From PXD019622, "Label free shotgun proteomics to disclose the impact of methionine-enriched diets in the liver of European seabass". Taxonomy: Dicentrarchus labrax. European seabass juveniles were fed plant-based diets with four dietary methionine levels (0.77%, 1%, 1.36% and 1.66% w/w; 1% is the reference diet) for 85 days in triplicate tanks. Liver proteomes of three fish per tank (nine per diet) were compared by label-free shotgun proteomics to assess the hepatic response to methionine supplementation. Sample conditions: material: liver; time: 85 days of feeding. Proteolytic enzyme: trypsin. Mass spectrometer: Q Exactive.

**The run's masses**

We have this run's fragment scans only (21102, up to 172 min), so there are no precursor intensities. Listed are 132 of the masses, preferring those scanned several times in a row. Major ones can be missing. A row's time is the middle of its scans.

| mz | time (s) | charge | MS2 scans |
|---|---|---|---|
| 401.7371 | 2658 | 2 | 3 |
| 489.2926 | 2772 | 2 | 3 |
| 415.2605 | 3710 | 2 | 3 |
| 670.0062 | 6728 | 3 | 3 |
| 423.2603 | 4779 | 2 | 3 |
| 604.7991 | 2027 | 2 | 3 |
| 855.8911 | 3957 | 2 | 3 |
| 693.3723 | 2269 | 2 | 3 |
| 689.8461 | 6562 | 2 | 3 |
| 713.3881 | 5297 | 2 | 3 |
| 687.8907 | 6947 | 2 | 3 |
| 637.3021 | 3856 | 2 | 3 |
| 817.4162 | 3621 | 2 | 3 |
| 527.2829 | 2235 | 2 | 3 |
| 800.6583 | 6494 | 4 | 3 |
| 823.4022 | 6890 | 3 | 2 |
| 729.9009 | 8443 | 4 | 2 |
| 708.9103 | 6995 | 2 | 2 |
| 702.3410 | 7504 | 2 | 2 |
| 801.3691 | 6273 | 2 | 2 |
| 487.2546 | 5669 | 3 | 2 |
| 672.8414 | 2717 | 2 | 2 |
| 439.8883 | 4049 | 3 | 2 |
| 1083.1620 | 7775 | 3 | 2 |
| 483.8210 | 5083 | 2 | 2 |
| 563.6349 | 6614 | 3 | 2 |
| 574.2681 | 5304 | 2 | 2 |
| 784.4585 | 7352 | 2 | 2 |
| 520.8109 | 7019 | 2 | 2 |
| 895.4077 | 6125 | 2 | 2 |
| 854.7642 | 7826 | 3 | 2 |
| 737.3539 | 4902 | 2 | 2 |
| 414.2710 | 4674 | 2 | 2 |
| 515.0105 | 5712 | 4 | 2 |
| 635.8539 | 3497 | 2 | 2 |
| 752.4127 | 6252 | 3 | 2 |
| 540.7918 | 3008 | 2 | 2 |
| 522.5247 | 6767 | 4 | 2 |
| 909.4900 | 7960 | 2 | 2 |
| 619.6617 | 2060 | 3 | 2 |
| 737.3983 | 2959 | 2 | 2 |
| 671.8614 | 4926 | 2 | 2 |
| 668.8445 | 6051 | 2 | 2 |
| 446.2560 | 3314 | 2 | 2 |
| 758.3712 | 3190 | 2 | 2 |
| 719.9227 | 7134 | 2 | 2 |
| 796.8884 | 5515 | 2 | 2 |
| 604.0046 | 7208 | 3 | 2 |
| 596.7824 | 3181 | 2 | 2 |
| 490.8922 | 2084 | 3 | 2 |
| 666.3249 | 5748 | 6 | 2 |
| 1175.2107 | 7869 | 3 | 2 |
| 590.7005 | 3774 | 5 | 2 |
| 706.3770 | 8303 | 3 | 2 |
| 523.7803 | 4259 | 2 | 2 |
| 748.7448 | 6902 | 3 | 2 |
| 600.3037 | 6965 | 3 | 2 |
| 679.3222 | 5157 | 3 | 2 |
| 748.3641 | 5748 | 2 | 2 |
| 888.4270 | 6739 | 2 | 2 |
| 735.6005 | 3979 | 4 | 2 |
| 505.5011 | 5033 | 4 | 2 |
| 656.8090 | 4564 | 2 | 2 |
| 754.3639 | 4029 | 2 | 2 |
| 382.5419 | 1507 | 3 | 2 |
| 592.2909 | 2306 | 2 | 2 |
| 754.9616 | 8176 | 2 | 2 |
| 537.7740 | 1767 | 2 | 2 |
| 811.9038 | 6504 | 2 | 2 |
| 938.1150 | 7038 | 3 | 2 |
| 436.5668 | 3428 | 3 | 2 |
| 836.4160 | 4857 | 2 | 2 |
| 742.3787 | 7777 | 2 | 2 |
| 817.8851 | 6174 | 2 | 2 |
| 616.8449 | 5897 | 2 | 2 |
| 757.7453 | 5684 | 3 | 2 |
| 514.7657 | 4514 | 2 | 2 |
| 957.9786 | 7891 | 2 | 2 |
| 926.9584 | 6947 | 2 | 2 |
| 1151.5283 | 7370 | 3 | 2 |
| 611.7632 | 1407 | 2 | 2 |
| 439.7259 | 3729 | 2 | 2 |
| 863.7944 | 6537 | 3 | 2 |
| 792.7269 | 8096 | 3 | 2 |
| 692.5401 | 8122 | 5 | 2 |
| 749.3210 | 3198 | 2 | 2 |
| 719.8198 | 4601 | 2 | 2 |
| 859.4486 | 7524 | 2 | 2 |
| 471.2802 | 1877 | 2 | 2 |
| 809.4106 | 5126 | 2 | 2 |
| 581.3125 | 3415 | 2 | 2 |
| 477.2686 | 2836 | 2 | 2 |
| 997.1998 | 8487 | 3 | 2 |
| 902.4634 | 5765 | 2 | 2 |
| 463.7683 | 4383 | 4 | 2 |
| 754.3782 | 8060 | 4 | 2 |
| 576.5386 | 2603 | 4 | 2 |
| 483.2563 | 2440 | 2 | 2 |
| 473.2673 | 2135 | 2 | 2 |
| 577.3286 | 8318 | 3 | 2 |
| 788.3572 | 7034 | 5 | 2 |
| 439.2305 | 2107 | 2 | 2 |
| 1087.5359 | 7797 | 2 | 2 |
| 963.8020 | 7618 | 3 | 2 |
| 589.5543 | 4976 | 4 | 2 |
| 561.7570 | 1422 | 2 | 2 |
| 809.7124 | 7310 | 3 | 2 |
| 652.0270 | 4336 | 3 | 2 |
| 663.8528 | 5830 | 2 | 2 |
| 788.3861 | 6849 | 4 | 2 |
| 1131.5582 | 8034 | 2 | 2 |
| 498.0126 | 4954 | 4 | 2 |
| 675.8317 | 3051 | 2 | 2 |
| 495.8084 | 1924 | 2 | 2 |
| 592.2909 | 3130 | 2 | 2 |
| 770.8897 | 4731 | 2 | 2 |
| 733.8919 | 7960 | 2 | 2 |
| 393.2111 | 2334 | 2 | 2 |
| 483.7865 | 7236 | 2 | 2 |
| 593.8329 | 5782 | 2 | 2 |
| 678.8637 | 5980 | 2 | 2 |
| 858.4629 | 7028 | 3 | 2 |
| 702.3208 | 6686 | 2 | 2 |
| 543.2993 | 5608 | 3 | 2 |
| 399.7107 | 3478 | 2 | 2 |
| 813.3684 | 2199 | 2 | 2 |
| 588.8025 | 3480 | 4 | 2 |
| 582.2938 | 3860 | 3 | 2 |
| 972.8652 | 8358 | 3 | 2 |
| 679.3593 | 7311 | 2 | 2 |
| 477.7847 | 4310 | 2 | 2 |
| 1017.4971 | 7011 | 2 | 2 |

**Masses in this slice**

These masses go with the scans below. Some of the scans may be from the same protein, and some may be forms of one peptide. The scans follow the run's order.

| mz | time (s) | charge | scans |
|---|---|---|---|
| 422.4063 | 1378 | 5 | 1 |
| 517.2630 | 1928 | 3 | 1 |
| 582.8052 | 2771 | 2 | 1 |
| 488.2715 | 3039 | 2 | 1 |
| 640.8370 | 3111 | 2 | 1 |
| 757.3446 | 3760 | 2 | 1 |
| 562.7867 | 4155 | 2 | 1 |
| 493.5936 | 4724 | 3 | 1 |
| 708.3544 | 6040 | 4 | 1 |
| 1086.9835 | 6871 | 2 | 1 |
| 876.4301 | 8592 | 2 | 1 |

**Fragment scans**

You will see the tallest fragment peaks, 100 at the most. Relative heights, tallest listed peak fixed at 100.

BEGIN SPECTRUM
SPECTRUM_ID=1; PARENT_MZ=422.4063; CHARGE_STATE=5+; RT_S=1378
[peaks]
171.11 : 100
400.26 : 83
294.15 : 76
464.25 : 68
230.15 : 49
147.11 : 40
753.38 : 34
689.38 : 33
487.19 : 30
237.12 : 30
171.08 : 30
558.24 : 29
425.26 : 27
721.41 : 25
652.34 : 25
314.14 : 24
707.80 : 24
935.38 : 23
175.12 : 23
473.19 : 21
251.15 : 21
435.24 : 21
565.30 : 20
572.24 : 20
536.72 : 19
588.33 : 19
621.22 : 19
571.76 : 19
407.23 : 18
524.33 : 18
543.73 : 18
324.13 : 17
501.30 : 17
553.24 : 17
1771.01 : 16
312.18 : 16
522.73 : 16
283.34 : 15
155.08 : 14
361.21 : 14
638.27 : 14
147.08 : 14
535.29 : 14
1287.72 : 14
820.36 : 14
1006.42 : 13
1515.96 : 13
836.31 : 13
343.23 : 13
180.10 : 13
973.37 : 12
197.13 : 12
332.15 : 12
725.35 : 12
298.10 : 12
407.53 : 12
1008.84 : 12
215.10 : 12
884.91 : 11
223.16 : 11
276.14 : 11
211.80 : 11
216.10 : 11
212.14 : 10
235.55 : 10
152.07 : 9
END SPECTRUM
Peak identities: y1 (147.11); b2 (171.11); y2-CH4SO (230.15); y2-H2O (276.14); y2 (294.15); HAD internal (324.13); y3-CH4SO (343.23); y4-CH4SO (400.26); y3 (407.23); y4 (464.25); y5-CH4SO (501.30); b10(2+) (553.24); y5 (565.30); y6-CH4SO (588.33); y6 (652.34); y7-CH4SO (689.38); y7 (753.38)
Top candidate: VAVNTHC[Carbamidomethyl]HADHITSTGLM[Oxidation]K
Reliability: 0.99
Protein: Persulfide dioxygenase ETHE1, mitochondrial (ethe1, A0A8P4KDW4)

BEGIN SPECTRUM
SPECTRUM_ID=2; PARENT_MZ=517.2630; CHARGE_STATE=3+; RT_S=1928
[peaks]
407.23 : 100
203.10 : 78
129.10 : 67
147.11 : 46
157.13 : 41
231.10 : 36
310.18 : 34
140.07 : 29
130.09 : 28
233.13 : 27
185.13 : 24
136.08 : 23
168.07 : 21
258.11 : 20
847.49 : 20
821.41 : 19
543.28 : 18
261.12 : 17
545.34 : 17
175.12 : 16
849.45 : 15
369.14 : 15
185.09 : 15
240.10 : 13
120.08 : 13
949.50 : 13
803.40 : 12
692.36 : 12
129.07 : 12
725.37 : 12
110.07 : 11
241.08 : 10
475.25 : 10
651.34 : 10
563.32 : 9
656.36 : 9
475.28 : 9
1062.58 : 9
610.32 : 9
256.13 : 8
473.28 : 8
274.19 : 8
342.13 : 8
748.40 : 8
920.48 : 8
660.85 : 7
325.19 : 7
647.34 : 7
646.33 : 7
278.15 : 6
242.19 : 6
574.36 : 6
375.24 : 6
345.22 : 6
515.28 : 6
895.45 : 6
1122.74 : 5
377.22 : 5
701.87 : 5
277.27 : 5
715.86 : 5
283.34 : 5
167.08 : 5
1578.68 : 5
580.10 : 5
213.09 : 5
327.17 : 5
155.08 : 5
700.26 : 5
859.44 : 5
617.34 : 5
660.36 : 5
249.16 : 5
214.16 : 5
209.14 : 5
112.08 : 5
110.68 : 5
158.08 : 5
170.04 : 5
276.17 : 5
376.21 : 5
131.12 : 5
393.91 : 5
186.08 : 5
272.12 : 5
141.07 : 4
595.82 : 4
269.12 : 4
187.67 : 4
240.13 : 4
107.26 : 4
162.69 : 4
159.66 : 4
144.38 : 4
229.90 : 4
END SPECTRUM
Peak identities: y1-H2O (129.10); y1-NH3 (130.09); immonium Y (136.08); y1 (147.11); a2 (203.10); b2-H2O (213.09); b2 (231.10); y2 (310.18); b3-H2O (342.13); y3 (407.23); y8(2+) (475.25); y5 (563.32); y10(2+) (595.82); y11-H2O(2+) (651.34); y6 (692.36); y12-H2O(2+) (715.86); y7-H2O (803.40); y7 (821.41); y8 (949.50); y9 (1062.58)
Top candidate: TEEQLKEEGVPYK
Reliability: 0.99
Protein: Dihydrolipoyl dehydrogenase (dldh, A0A8P4GCD7)

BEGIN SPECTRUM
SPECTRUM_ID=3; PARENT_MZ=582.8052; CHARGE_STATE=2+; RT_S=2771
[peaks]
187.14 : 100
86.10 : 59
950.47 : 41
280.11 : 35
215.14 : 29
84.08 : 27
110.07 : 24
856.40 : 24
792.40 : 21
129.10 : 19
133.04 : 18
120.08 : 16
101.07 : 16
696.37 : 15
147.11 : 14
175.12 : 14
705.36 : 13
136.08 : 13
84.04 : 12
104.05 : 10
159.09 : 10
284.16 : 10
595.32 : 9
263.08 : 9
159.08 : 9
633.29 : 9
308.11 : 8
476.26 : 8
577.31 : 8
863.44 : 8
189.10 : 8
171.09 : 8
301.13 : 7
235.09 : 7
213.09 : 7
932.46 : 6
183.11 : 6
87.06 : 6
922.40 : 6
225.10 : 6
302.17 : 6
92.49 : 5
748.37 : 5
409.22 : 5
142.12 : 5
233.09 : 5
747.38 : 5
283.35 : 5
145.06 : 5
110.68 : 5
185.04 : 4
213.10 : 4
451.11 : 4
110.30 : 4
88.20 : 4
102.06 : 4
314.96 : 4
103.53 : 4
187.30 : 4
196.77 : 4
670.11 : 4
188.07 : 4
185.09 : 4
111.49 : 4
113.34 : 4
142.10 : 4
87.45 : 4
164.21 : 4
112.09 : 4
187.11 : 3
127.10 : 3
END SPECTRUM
Peak identities: immonium L/I (86.10); immonium R-NH3 (112.09); immonium F (120.08); SG internal (145.06); SA internal (159.08); y1 (175.12); a2 (187.14); b2 (215.14); b3-H2O (284.16); b3 (302.17); y4 (476.26); y5 (577.31); y7 (705.36); y8 (792.40); y9 (863.44); y10-H2O (932.46); y10 (950.47)
Top candidate: TISASGATGPFR
Reliability: 0.99
Protein: ArfGAP with FG repeats 2 (agfg2, A0A8P4K7D5)
Probably mixed in: C[Carbamidomethyl]FC[Carbamidomethyl]TSVYAR, charge 2, m/z 582.25; its peaks: b2 (308.11); y3 (409.22); y5 (595.32); y6 (696.37); y7 (856.40)

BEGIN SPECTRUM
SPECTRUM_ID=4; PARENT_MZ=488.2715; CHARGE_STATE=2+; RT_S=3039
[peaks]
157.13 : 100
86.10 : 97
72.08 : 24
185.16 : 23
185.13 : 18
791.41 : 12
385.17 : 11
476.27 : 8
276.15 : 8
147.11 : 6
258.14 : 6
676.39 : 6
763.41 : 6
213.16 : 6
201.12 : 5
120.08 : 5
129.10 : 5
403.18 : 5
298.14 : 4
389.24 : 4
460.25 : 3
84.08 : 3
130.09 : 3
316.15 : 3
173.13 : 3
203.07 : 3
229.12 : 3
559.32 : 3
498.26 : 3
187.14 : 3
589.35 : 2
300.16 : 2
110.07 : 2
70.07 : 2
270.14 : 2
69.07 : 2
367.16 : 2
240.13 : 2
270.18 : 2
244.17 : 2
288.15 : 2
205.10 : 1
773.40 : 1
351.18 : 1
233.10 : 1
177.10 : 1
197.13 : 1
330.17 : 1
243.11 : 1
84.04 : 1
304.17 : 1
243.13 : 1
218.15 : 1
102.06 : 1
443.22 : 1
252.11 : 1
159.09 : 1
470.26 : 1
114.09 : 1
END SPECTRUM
Peak identities: immonium E-H2O (84.04); immonium K-NH3 (84.08); immonium L/I (86.10); immonium E (102.06); y1-H2O (129.10); y1-NH3 (130.09); y1 (147.11); a2 (157.13); SL-CO internal (173.13); b2 (185.13); SL internal (201.12); DS internal (203.07); ID internal (229.12); IE internal (243.13); y2-H2O (258.14); SLS-H2O internal (270.14); y2 (276.15); SLS internal (288.15); IDS-H2O internal (298.14); b3 (300.16); IDS internal (316.15); SIE internal (330.17); y3 (389.24); DSLS internal (403.18); y4 (476.27); y5 (589.35); y6 (676.39); y7-H2O (773.40); y7 (791.41)
Top candidate: AIDSLSIEK
Reliability: 0.99
Protein: Sarcosine dehydrogenase, mitochondrial (sardh, A0A8C4IHZ6)
Probably mixed in: VLGFVNQAK, charge 2, m/z 488.28; its peaks: b2 (213.16); y2 (218.15); b3 (270.18); y4 (460.25); y5 (559.32); y7 (763.41)

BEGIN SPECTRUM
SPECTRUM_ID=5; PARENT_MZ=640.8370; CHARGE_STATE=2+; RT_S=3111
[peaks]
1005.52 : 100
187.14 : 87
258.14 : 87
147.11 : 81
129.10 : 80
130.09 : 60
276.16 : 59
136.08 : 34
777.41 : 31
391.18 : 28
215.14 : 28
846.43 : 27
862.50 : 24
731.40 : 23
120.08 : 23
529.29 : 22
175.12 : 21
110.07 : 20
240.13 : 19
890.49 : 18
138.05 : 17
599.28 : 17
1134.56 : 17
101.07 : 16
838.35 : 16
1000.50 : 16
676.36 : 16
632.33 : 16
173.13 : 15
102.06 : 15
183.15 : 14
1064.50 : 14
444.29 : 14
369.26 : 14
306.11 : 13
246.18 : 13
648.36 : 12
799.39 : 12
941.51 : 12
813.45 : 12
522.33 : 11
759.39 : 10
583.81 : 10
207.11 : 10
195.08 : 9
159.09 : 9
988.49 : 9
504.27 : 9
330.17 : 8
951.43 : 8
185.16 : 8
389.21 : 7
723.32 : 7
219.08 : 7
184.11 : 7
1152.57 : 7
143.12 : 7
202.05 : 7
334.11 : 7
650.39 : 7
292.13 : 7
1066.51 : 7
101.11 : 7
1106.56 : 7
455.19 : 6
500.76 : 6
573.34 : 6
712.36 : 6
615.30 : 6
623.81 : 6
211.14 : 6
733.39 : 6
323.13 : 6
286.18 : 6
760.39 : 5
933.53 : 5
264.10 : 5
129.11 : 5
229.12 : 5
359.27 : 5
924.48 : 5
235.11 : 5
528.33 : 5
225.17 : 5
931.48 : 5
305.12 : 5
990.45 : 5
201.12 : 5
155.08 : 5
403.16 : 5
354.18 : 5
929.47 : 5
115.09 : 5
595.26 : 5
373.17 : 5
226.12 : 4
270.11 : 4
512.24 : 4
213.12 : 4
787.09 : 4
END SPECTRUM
Peak identities: immonium K (101.11); immonium E (102.06); immonium F (120.08); y1-H2O (129.10); y1-NH3 (130.09); y1 (147.11); TI-CO internal (187.14); ID-CO internal (201.12); TI internal (215.14); ID internal (229.12); y2-H2O (258.14); y2 (276.16); TID internal (330.17); b3 (369.26); y3-H2O (373.17); b6(2+) (389.21); y3 (391.18); y4 (504.27); b4 (529.29); precursor-NH3(2+) (632.33); a5 (648.36); b5 (676.36); b6-H2O (759.39); b6-NH3 (760.39); b6 (777.41); a7 (862.50); b7 (890.49); b8-NH3 (988.49); b8 (1005.52); y9-H2O (1106.56); b9 (1134.56)
Top candidate: RIVC[Carbamidomethyl]FTIDEK
Reliability: 0.99
Protein: Sarcosine dehydrogenase, mitochondrial (sardh, A0A8C4IHZ6)

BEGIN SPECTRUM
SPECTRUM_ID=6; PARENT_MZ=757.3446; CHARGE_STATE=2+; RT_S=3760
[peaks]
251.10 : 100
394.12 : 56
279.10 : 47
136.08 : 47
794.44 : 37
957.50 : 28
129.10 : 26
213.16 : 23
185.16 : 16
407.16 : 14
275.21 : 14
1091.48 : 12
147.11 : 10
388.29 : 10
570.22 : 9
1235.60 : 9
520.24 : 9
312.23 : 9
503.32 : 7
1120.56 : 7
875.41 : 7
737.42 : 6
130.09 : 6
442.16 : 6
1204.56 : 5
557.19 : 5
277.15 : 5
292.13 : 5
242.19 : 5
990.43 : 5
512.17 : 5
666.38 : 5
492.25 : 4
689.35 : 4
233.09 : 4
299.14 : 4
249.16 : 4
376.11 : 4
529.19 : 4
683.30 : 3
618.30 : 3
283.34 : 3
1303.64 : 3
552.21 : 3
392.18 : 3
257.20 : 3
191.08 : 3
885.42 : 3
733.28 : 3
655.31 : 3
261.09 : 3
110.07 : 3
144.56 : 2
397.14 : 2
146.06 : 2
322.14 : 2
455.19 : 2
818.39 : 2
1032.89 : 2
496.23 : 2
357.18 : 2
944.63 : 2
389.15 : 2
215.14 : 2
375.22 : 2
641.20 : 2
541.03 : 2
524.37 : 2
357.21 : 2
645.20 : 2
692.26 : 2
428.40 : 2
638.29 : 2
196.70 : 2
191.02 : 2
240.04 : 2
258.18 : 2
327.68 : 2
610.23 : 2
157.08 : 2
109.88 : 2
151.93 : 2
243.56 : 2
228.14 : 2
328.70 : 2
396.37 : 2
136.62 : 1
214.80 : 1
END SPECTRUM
Peak identities: y1-H2O (129.10); y1-NH3 (130.09); immonium Y (136.08); y1 (147.11); IK internal (242.19); a2 (251.10); y2-H2O (257.20); y2-NH3 (258.18); b2-H2O (261.09); y2 (275.21); b2 (279.10); YGA internal (292.13); DIK internal (357.21); b3-H2O (376.11); y3 (388.29); YDI internal (392.18); b3 (394.12); GAYD internal (407.16); YDY internal (442.16); YYGA internal (455.19); y4 (503.32); a4 (529.19); b4 (557.19); y10(2+) (618.30); y5 (666.38); y6 (737.42); y7 (794.44); y8 (957.50); y9 (1120.56); y10 (1235.60)
Top candidate: DYDYYGAYDIKK
Reliability: 0.99
Protein: Sarcosine dehydrogenase, mitochondrial (sardh, A0A8C4IHZ6)

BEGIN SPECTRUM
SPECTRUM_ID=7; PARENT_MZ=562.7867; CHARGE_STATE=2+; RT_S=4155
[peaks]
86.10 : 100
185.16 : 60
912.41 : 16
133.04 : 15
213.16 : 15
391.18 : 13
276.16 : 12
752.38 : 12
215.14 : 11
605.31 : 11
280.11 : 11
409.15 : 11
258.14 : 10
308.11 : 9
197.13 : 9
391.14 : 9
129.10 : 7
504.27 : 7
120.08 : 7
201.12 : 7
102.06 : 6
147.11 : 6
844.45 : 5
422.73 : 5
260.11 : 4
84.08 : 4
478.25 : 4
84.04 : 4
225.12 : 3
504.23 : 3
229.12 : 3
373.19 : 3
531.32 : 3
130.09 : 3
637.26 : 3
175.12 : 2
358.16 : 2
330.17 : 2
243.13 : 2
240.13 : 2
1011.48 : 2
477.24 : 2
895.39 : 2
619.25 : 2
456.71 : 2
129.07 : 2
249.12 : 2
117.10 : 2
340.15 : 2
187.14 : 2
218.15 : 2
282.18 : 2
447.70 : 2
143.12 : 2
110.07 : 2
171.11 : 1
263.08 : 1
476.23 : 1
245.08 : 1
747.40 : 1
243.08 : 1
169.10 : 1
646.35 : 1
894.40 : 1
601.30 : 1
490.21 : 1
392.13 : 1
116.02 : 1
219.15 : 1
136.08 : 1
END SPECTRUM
Relative to scan 5, this peptide measures about 156.10 Da lighter. Recurring here: scan 5's y1, y2, y3 and y4. Shifted by that mass: scan 5's b3 to 213.16 (b2 here), b4 to 373.19 (b3 here).
Peak identities: immonium E-H2O (84.04); immonium K-NH3 (84.08); immonium L/I (86.10); immonium E (102.06); immonium F (120.08); y1-H2O (129.10); y1-NH3 (130.09); immonium C(cam) (133.04); y1 (147.11); a2 (185.16); TI-CO internal (187.14); TI-H2O internal (197.13); ID-CO internal (201.12); b2 (213.16); TI internal (215.14); ID internal (229.12); DE internal (245.08); FT internal (249.12); y2-H2O (258.14); VC[Carbamidomethyl] internal (260.11); y2 (276.16); C[Carbamidomethyl]F-CO internal (280.11); C[Carbamidomethyl]F internal (308.11); TID internal (330.17); IDE-H2O internal (340.15); IDE internal (358.16); b3 (373.19); C[Carbamidomethyl]FT-H2O internal (391.14); y3 (391.18); C[Carbamidomethyl]FT internal (409.15); y7-H2O(2+) (447.70); y7(2+) (456.71); FTID internal (477.24); y4 (504.27); y5 (605.31); y6 (752.38); y7-H2O (894.40); y7-NH3 (895.39); y7 (912.41); y8 (1011.48)
Top candidate: IVC[Carbamidomethyl]FTIDEK
Reliability: 0.99
Protein: Sarcosine dehydrogenase, mitochondrial (sardh, A0A8C4IHZ6)

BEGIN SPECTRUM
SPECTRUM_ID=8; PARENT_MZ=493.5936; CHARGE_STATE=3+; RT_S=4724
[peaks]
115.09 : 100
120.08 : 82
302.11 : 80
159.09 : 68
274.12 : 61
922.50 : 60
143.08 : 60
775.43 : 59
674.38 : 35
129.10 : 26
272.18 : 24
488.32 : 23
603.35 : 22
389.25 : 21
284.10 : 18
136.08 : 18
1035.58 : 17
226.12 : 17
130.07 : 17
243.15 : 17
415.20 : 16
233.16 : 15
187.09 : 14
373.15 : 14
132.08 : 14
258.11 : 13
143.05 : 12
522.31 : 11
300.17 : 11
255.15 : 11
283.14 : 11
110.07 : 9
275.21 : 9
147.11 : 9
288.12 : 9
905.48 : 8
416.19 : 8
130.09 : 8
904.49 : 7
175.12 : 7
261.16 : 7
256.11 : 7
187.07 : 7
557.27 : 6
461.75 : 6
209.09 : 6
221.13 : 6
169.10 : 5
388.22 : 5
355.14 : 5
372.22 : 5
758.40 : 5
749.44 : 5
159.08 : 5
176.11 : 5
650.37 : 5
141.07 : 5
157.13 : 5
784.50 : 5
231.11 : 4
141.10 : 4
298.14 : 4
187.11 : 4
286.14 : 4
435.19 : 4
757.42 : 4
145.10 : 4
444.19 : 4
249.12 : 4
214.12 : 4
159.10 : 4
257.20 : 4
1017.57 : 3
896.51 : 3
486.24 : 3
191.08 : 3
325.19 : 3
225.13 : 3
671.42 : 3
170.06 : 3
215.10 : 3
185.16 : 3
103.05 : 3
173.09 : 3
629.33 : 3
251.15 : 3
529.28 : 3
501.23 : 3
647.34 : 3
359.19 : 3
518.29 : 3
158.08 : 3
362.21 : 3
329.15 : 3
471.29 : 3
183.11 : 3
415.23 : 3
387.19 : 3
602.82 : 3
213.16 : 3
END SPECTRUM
Peak identities: a2 (115.09); immonium F (120.08); y1-H2O (129.10); y1-NH3 (130.09); b2 (143.08); TA-CO internal (145.10); y1 (147.11); AD-CO internal (159.08); immonium W (159.09); TA internal (173.09); AD internal (187.07); DV-CO internal (187.11); VN internal (214.12); DV internal (215.10); FT-CO internal (221.13); FT-H2O internal (231.11); LF-CO internal (233.16); NK internal (243.15); FT internal (249.12); y2-H2O (257.20); b3 (258.11); LF internal (261.16); WL-CO internal (272.18); DW-CO internal (274.12); y2 (275.21); ADV internal (286.14); TAD internal (288.12); WL internal (300.17); DW internal (302.11); DVN internal (329.15); LFT internal (362.21); y3-NH3 (372.22); ADW internal (373.15); TADV internal (387.19); y7(2+) (388.22); y3 (389.25); DWL internal (415.20); a4 (416.19); FTAD internal (435.19); b4 (444.19); y8(2+) (461.75); y4-NH3 (471.29); ADWL internal (486.24); y4 (488.32); y9(2+) (518.29); a5 (529.28); b5 (557.27); y10-NH3(2+) (602.82); y5 (603.35); y6 (674.38); y7-H2O (757.42); y7-NH3 (758.40); y7 (775.43); y8-H2O (904.49); y8-NH3 (905.48); y8 (922.50); y9-H2O (1017.57); y9 (1035.58)
Top candidate: AADWLFTADVNKK
Reliability: 0.99
Protein: Sarcosine dehydrogenase, mitochondrial (sardh, A0A8C4IHZ6)

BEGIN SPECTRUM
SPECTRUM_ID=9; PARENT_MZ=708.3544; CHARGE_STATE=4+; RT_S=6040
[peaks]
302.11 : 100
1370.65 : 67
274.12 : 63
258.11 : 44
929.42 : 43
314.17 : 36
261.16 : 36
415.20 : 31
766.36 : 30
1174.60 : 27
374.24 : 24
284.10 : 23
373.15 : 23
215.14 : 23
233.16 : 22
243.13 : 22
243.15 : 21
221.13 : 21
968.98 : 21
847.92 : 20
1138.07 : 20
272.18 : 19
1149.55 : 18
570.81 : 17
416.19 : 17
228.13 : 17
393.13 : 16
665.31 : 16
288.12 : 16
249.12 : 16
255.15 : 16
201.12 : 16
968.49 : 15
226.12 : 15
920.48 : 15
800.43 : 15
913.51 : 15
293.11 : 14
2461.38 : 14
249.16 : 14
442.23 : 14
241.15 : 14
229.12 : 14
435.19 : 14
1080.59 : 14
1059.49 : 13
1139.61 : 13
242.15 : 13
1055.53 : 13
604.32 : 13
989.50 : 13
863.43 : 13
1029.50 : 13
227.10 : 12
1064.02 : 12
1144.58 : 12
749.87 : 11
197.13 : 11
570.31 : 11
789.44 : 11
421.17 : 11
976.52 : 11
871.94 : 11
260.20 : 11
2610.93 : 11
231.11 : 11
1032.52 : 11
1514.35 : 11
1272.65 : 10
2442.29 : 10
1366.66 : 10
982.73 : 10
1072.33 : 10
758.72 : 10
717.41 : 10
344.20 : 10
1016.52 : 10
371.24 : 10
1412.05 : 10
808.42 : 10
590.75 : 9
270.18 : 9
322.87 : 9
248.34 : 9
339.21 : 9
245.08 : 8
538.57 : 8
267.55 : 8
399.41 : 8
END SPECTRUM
Peak identities: y2-H2O (243.15); b3 (258.11); y2 (261.16); TAD internal (288.12); NKK internal (371.24); ADW internal (373.15); y3 (374.24); TC[Carbamidomethyl]M internal (393.13); DWL internal (415.20); FTAD internal (435.19); PGSTV internal (442.23); y5 (665.31); y13(2+) (749.87); y20(3+) (758.72); y6 (766.36); y16(2+) (920.48); y7 (929.42); y17-H2O(2+) (968.98); y19(2+) (1064.02); y12 (1370.65)
Top candidate: AADWLFTADVNKKPGSTVYTC[Carbamidomethyl]MLNK
Reliability: 0.90
Protein: Sarcosine dehydrogenase, mitochondrial (sardh, A0A8C4IHZ6)

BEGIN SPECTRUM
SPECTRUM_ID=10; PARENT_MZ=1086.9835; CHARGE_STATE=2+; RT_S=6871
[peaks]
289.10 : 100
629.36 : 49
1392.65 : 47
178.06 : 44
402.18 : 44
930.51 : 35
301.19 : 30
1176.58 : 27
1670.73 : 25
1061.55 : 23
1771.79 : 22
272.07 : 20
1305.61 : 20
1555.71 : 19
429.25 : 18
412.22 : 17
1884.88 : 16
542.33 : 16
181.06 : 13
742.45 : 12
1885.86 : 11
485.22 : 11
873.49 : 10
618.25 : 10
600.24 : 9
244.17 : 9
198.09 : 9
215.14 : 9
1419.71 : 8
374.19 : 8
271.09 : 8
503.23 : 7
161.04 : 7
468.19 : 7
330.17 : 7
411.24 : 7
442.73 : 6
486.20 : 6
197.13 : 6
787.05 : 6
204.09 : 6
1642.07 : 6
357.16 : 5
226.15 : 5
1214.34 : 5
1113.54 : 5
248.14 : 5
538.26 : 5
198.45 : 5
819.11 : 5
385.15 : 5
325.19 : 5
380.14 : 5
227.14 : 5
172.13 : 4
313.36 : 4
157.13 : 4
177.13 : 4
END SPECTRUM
Peak identities: LT-H2O internal (197.13); LT internal (215.14); y2-H2O (226.15); y2-NH3 (227.14); y2 (244.17); b2-H2O (271.09); b2-NH3 (272.07); b2 (289.10); y3 (301.19); LTD internal (330.17); a3 (374.19); b3-NH3 (385.15); b3 (402.18); y4-H2O (411.24); y4-NH3 (412.22); y4 (429.25); b4-H2O (485.22); b4-NH3 (486.20); b4 (503.23); y5 (542.33); b5-H2O (600.24); b5 (618.25); y6 (629.36); y7 (742.45); y8 (873.49); y9 (930.51); y10 (1061.55); y11 (1176.58); y12 (1305.61); y13 (1392.65); y14 (1555.71); y15 (1670.73); y16 (1771.79); y17 (1884.88)
Top candidate: C[Carbamidomethyl]QLTDYSEDMGMISIQGPK
Reliability: 0.99
Protein: Sarcosine dehydrogenase, mitochondrial (sardh, A0A8C4IHZ6)

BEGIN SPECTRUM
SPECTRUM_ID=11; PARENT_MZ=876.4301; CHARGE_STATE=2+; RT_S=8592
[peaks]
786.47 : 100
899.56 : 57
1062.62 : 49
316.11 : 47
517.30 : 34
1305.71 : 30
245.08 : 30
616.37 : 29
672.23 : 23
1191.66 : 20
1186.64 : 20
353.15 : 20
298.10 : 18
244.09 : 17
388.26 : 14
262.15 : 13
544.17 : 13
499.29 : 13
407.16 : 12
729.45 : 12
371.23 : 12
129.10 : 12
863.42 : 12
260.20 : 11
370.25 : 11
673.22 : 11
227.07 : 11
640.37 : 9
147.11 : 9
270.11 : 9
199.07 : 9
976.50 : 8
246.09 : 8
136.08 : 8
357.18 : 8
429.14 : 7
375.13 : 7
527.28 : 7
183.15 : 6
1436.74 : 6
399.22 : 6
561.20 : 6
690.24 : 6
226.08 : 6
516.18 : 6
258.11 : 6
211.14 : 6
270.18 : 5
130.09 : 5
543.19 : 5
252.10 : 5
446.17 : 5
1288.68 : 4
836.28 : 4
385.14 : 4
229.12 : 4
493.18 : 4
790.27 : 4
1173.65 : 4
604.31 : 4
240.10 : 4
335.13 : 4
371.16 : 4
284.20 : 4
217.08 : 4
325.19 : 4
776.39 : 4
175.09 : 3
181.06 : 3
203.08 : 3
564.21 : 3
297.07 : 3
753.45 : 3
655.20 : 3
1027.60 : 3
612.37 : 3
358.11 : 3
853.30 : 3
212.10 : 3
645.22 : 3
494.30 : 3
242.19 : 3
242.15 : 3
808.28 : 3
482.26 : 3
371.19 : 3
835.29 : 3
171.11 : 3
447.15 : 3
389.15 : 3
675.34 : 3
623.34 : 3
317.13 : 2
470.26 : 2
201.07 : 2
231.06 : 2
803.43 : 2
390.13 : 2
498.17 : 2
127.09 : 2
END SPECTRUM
Peak identities: y1-H2O (129.10); y1-NH3 (130.09); immonium Y (136.08); y1 (147.11); IG internal (171.11); AM-CO internal (175.09); AM internal (203.08); a2 (217.08); NE-H2O internal (226.08); b2-H2O (227.07); VE internal (229.12); EQ-H2O internal (240.10); QL internal (242.15); y2-H2O (242.19); NE internal (244.09); b2 (245.08); MN internal (246.09); EQ internal (258.11); y2 (260.20); GLV internal (270.18); IGL internal (284.20); b3-H2O (298.10); b3 (316.11); AMN internal (317.13); VEQ internal (357.18); y3-H2O (370.25); EQL internal (371.19); y3-NH3 (371.23); MNE internal (375.13); y3 (388.26); NEY-H2O internal (389.15); GLVE internal (399.22); NEY internal (407.16); b4-H2O (429.14); AMNE internal (446.17); b4 (447.15); LVEQ internal (470.26); y4-H2O (499.29); y4 (517.30); b5-H2O (543.19); b5-NH3 (544.17); b5 (561.20); y5 (616.37); b6-H2O (672.23); b6-NH3 (673.22); b6 (690.24); y6 (729.45); y7 (786.47); b7-H2O (835.29); b7-NH3 (836.28); b7 (853.30); y8 (899.56); y9 (1062.62); y10-H2O (1173.65); y10 (1191.66); y11-NH3 (1288.68); y11 (1305.71); y12 (1436.74)
Top candidate: EDAMNEYIGLVEQLK
Reliability: 0.99
Protein: Acyl-CoA-binding protein (LOC127365382, A0A8P4KDN7)

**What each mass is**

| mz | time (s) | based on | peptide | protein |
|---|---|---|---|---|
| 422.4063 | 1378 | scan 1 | VAVNTHC[Carbamidomethyl]HADHITSTGLM[Oxidation]K | ethe1 |
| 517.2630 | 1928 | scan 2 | TEEQLKEEGVPYK | dldh |
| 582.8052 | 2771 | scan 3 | TISASGATGPFR | agfg2 |
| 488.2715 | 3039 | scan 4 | AIDSLSIEK | sardh |
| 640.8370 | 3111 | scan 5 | RIVC[Carbamidomethyl]FTIDEK | sardh |
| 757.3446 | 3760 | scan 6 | DYDYYGAYDIKK | sardh |
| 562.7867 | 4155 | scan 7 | IVC[Carbamidomethyl]FTIDEK | sardh |
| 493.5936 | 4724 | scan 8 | AADWLFTADVNKK | sardh |
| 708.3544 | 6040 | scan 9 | AADWLFTADVNKKPGSTVYTC[Carbamidomethyl]MLNK | sardh |
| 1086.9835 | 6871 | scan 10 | C[Carbamidomethyl]QLTDYSEDMGMISIQGPK | sardh |
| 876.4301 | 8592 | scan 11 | EDAMNEYIGLVEQLK | Acyl-CoA-binding protein (A0A8P4KDN7) |

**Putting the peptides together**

- Scans 4, 5, 6, 7, 8, 9 and 10: 7 peptides of Sarcosine dehydrogenase, mitochondrial (sardh, A0A8C4IHZ6). These scans cover residues 518-529, 586-610, 668-686, 764-772 and 821-830 of its 916 residues.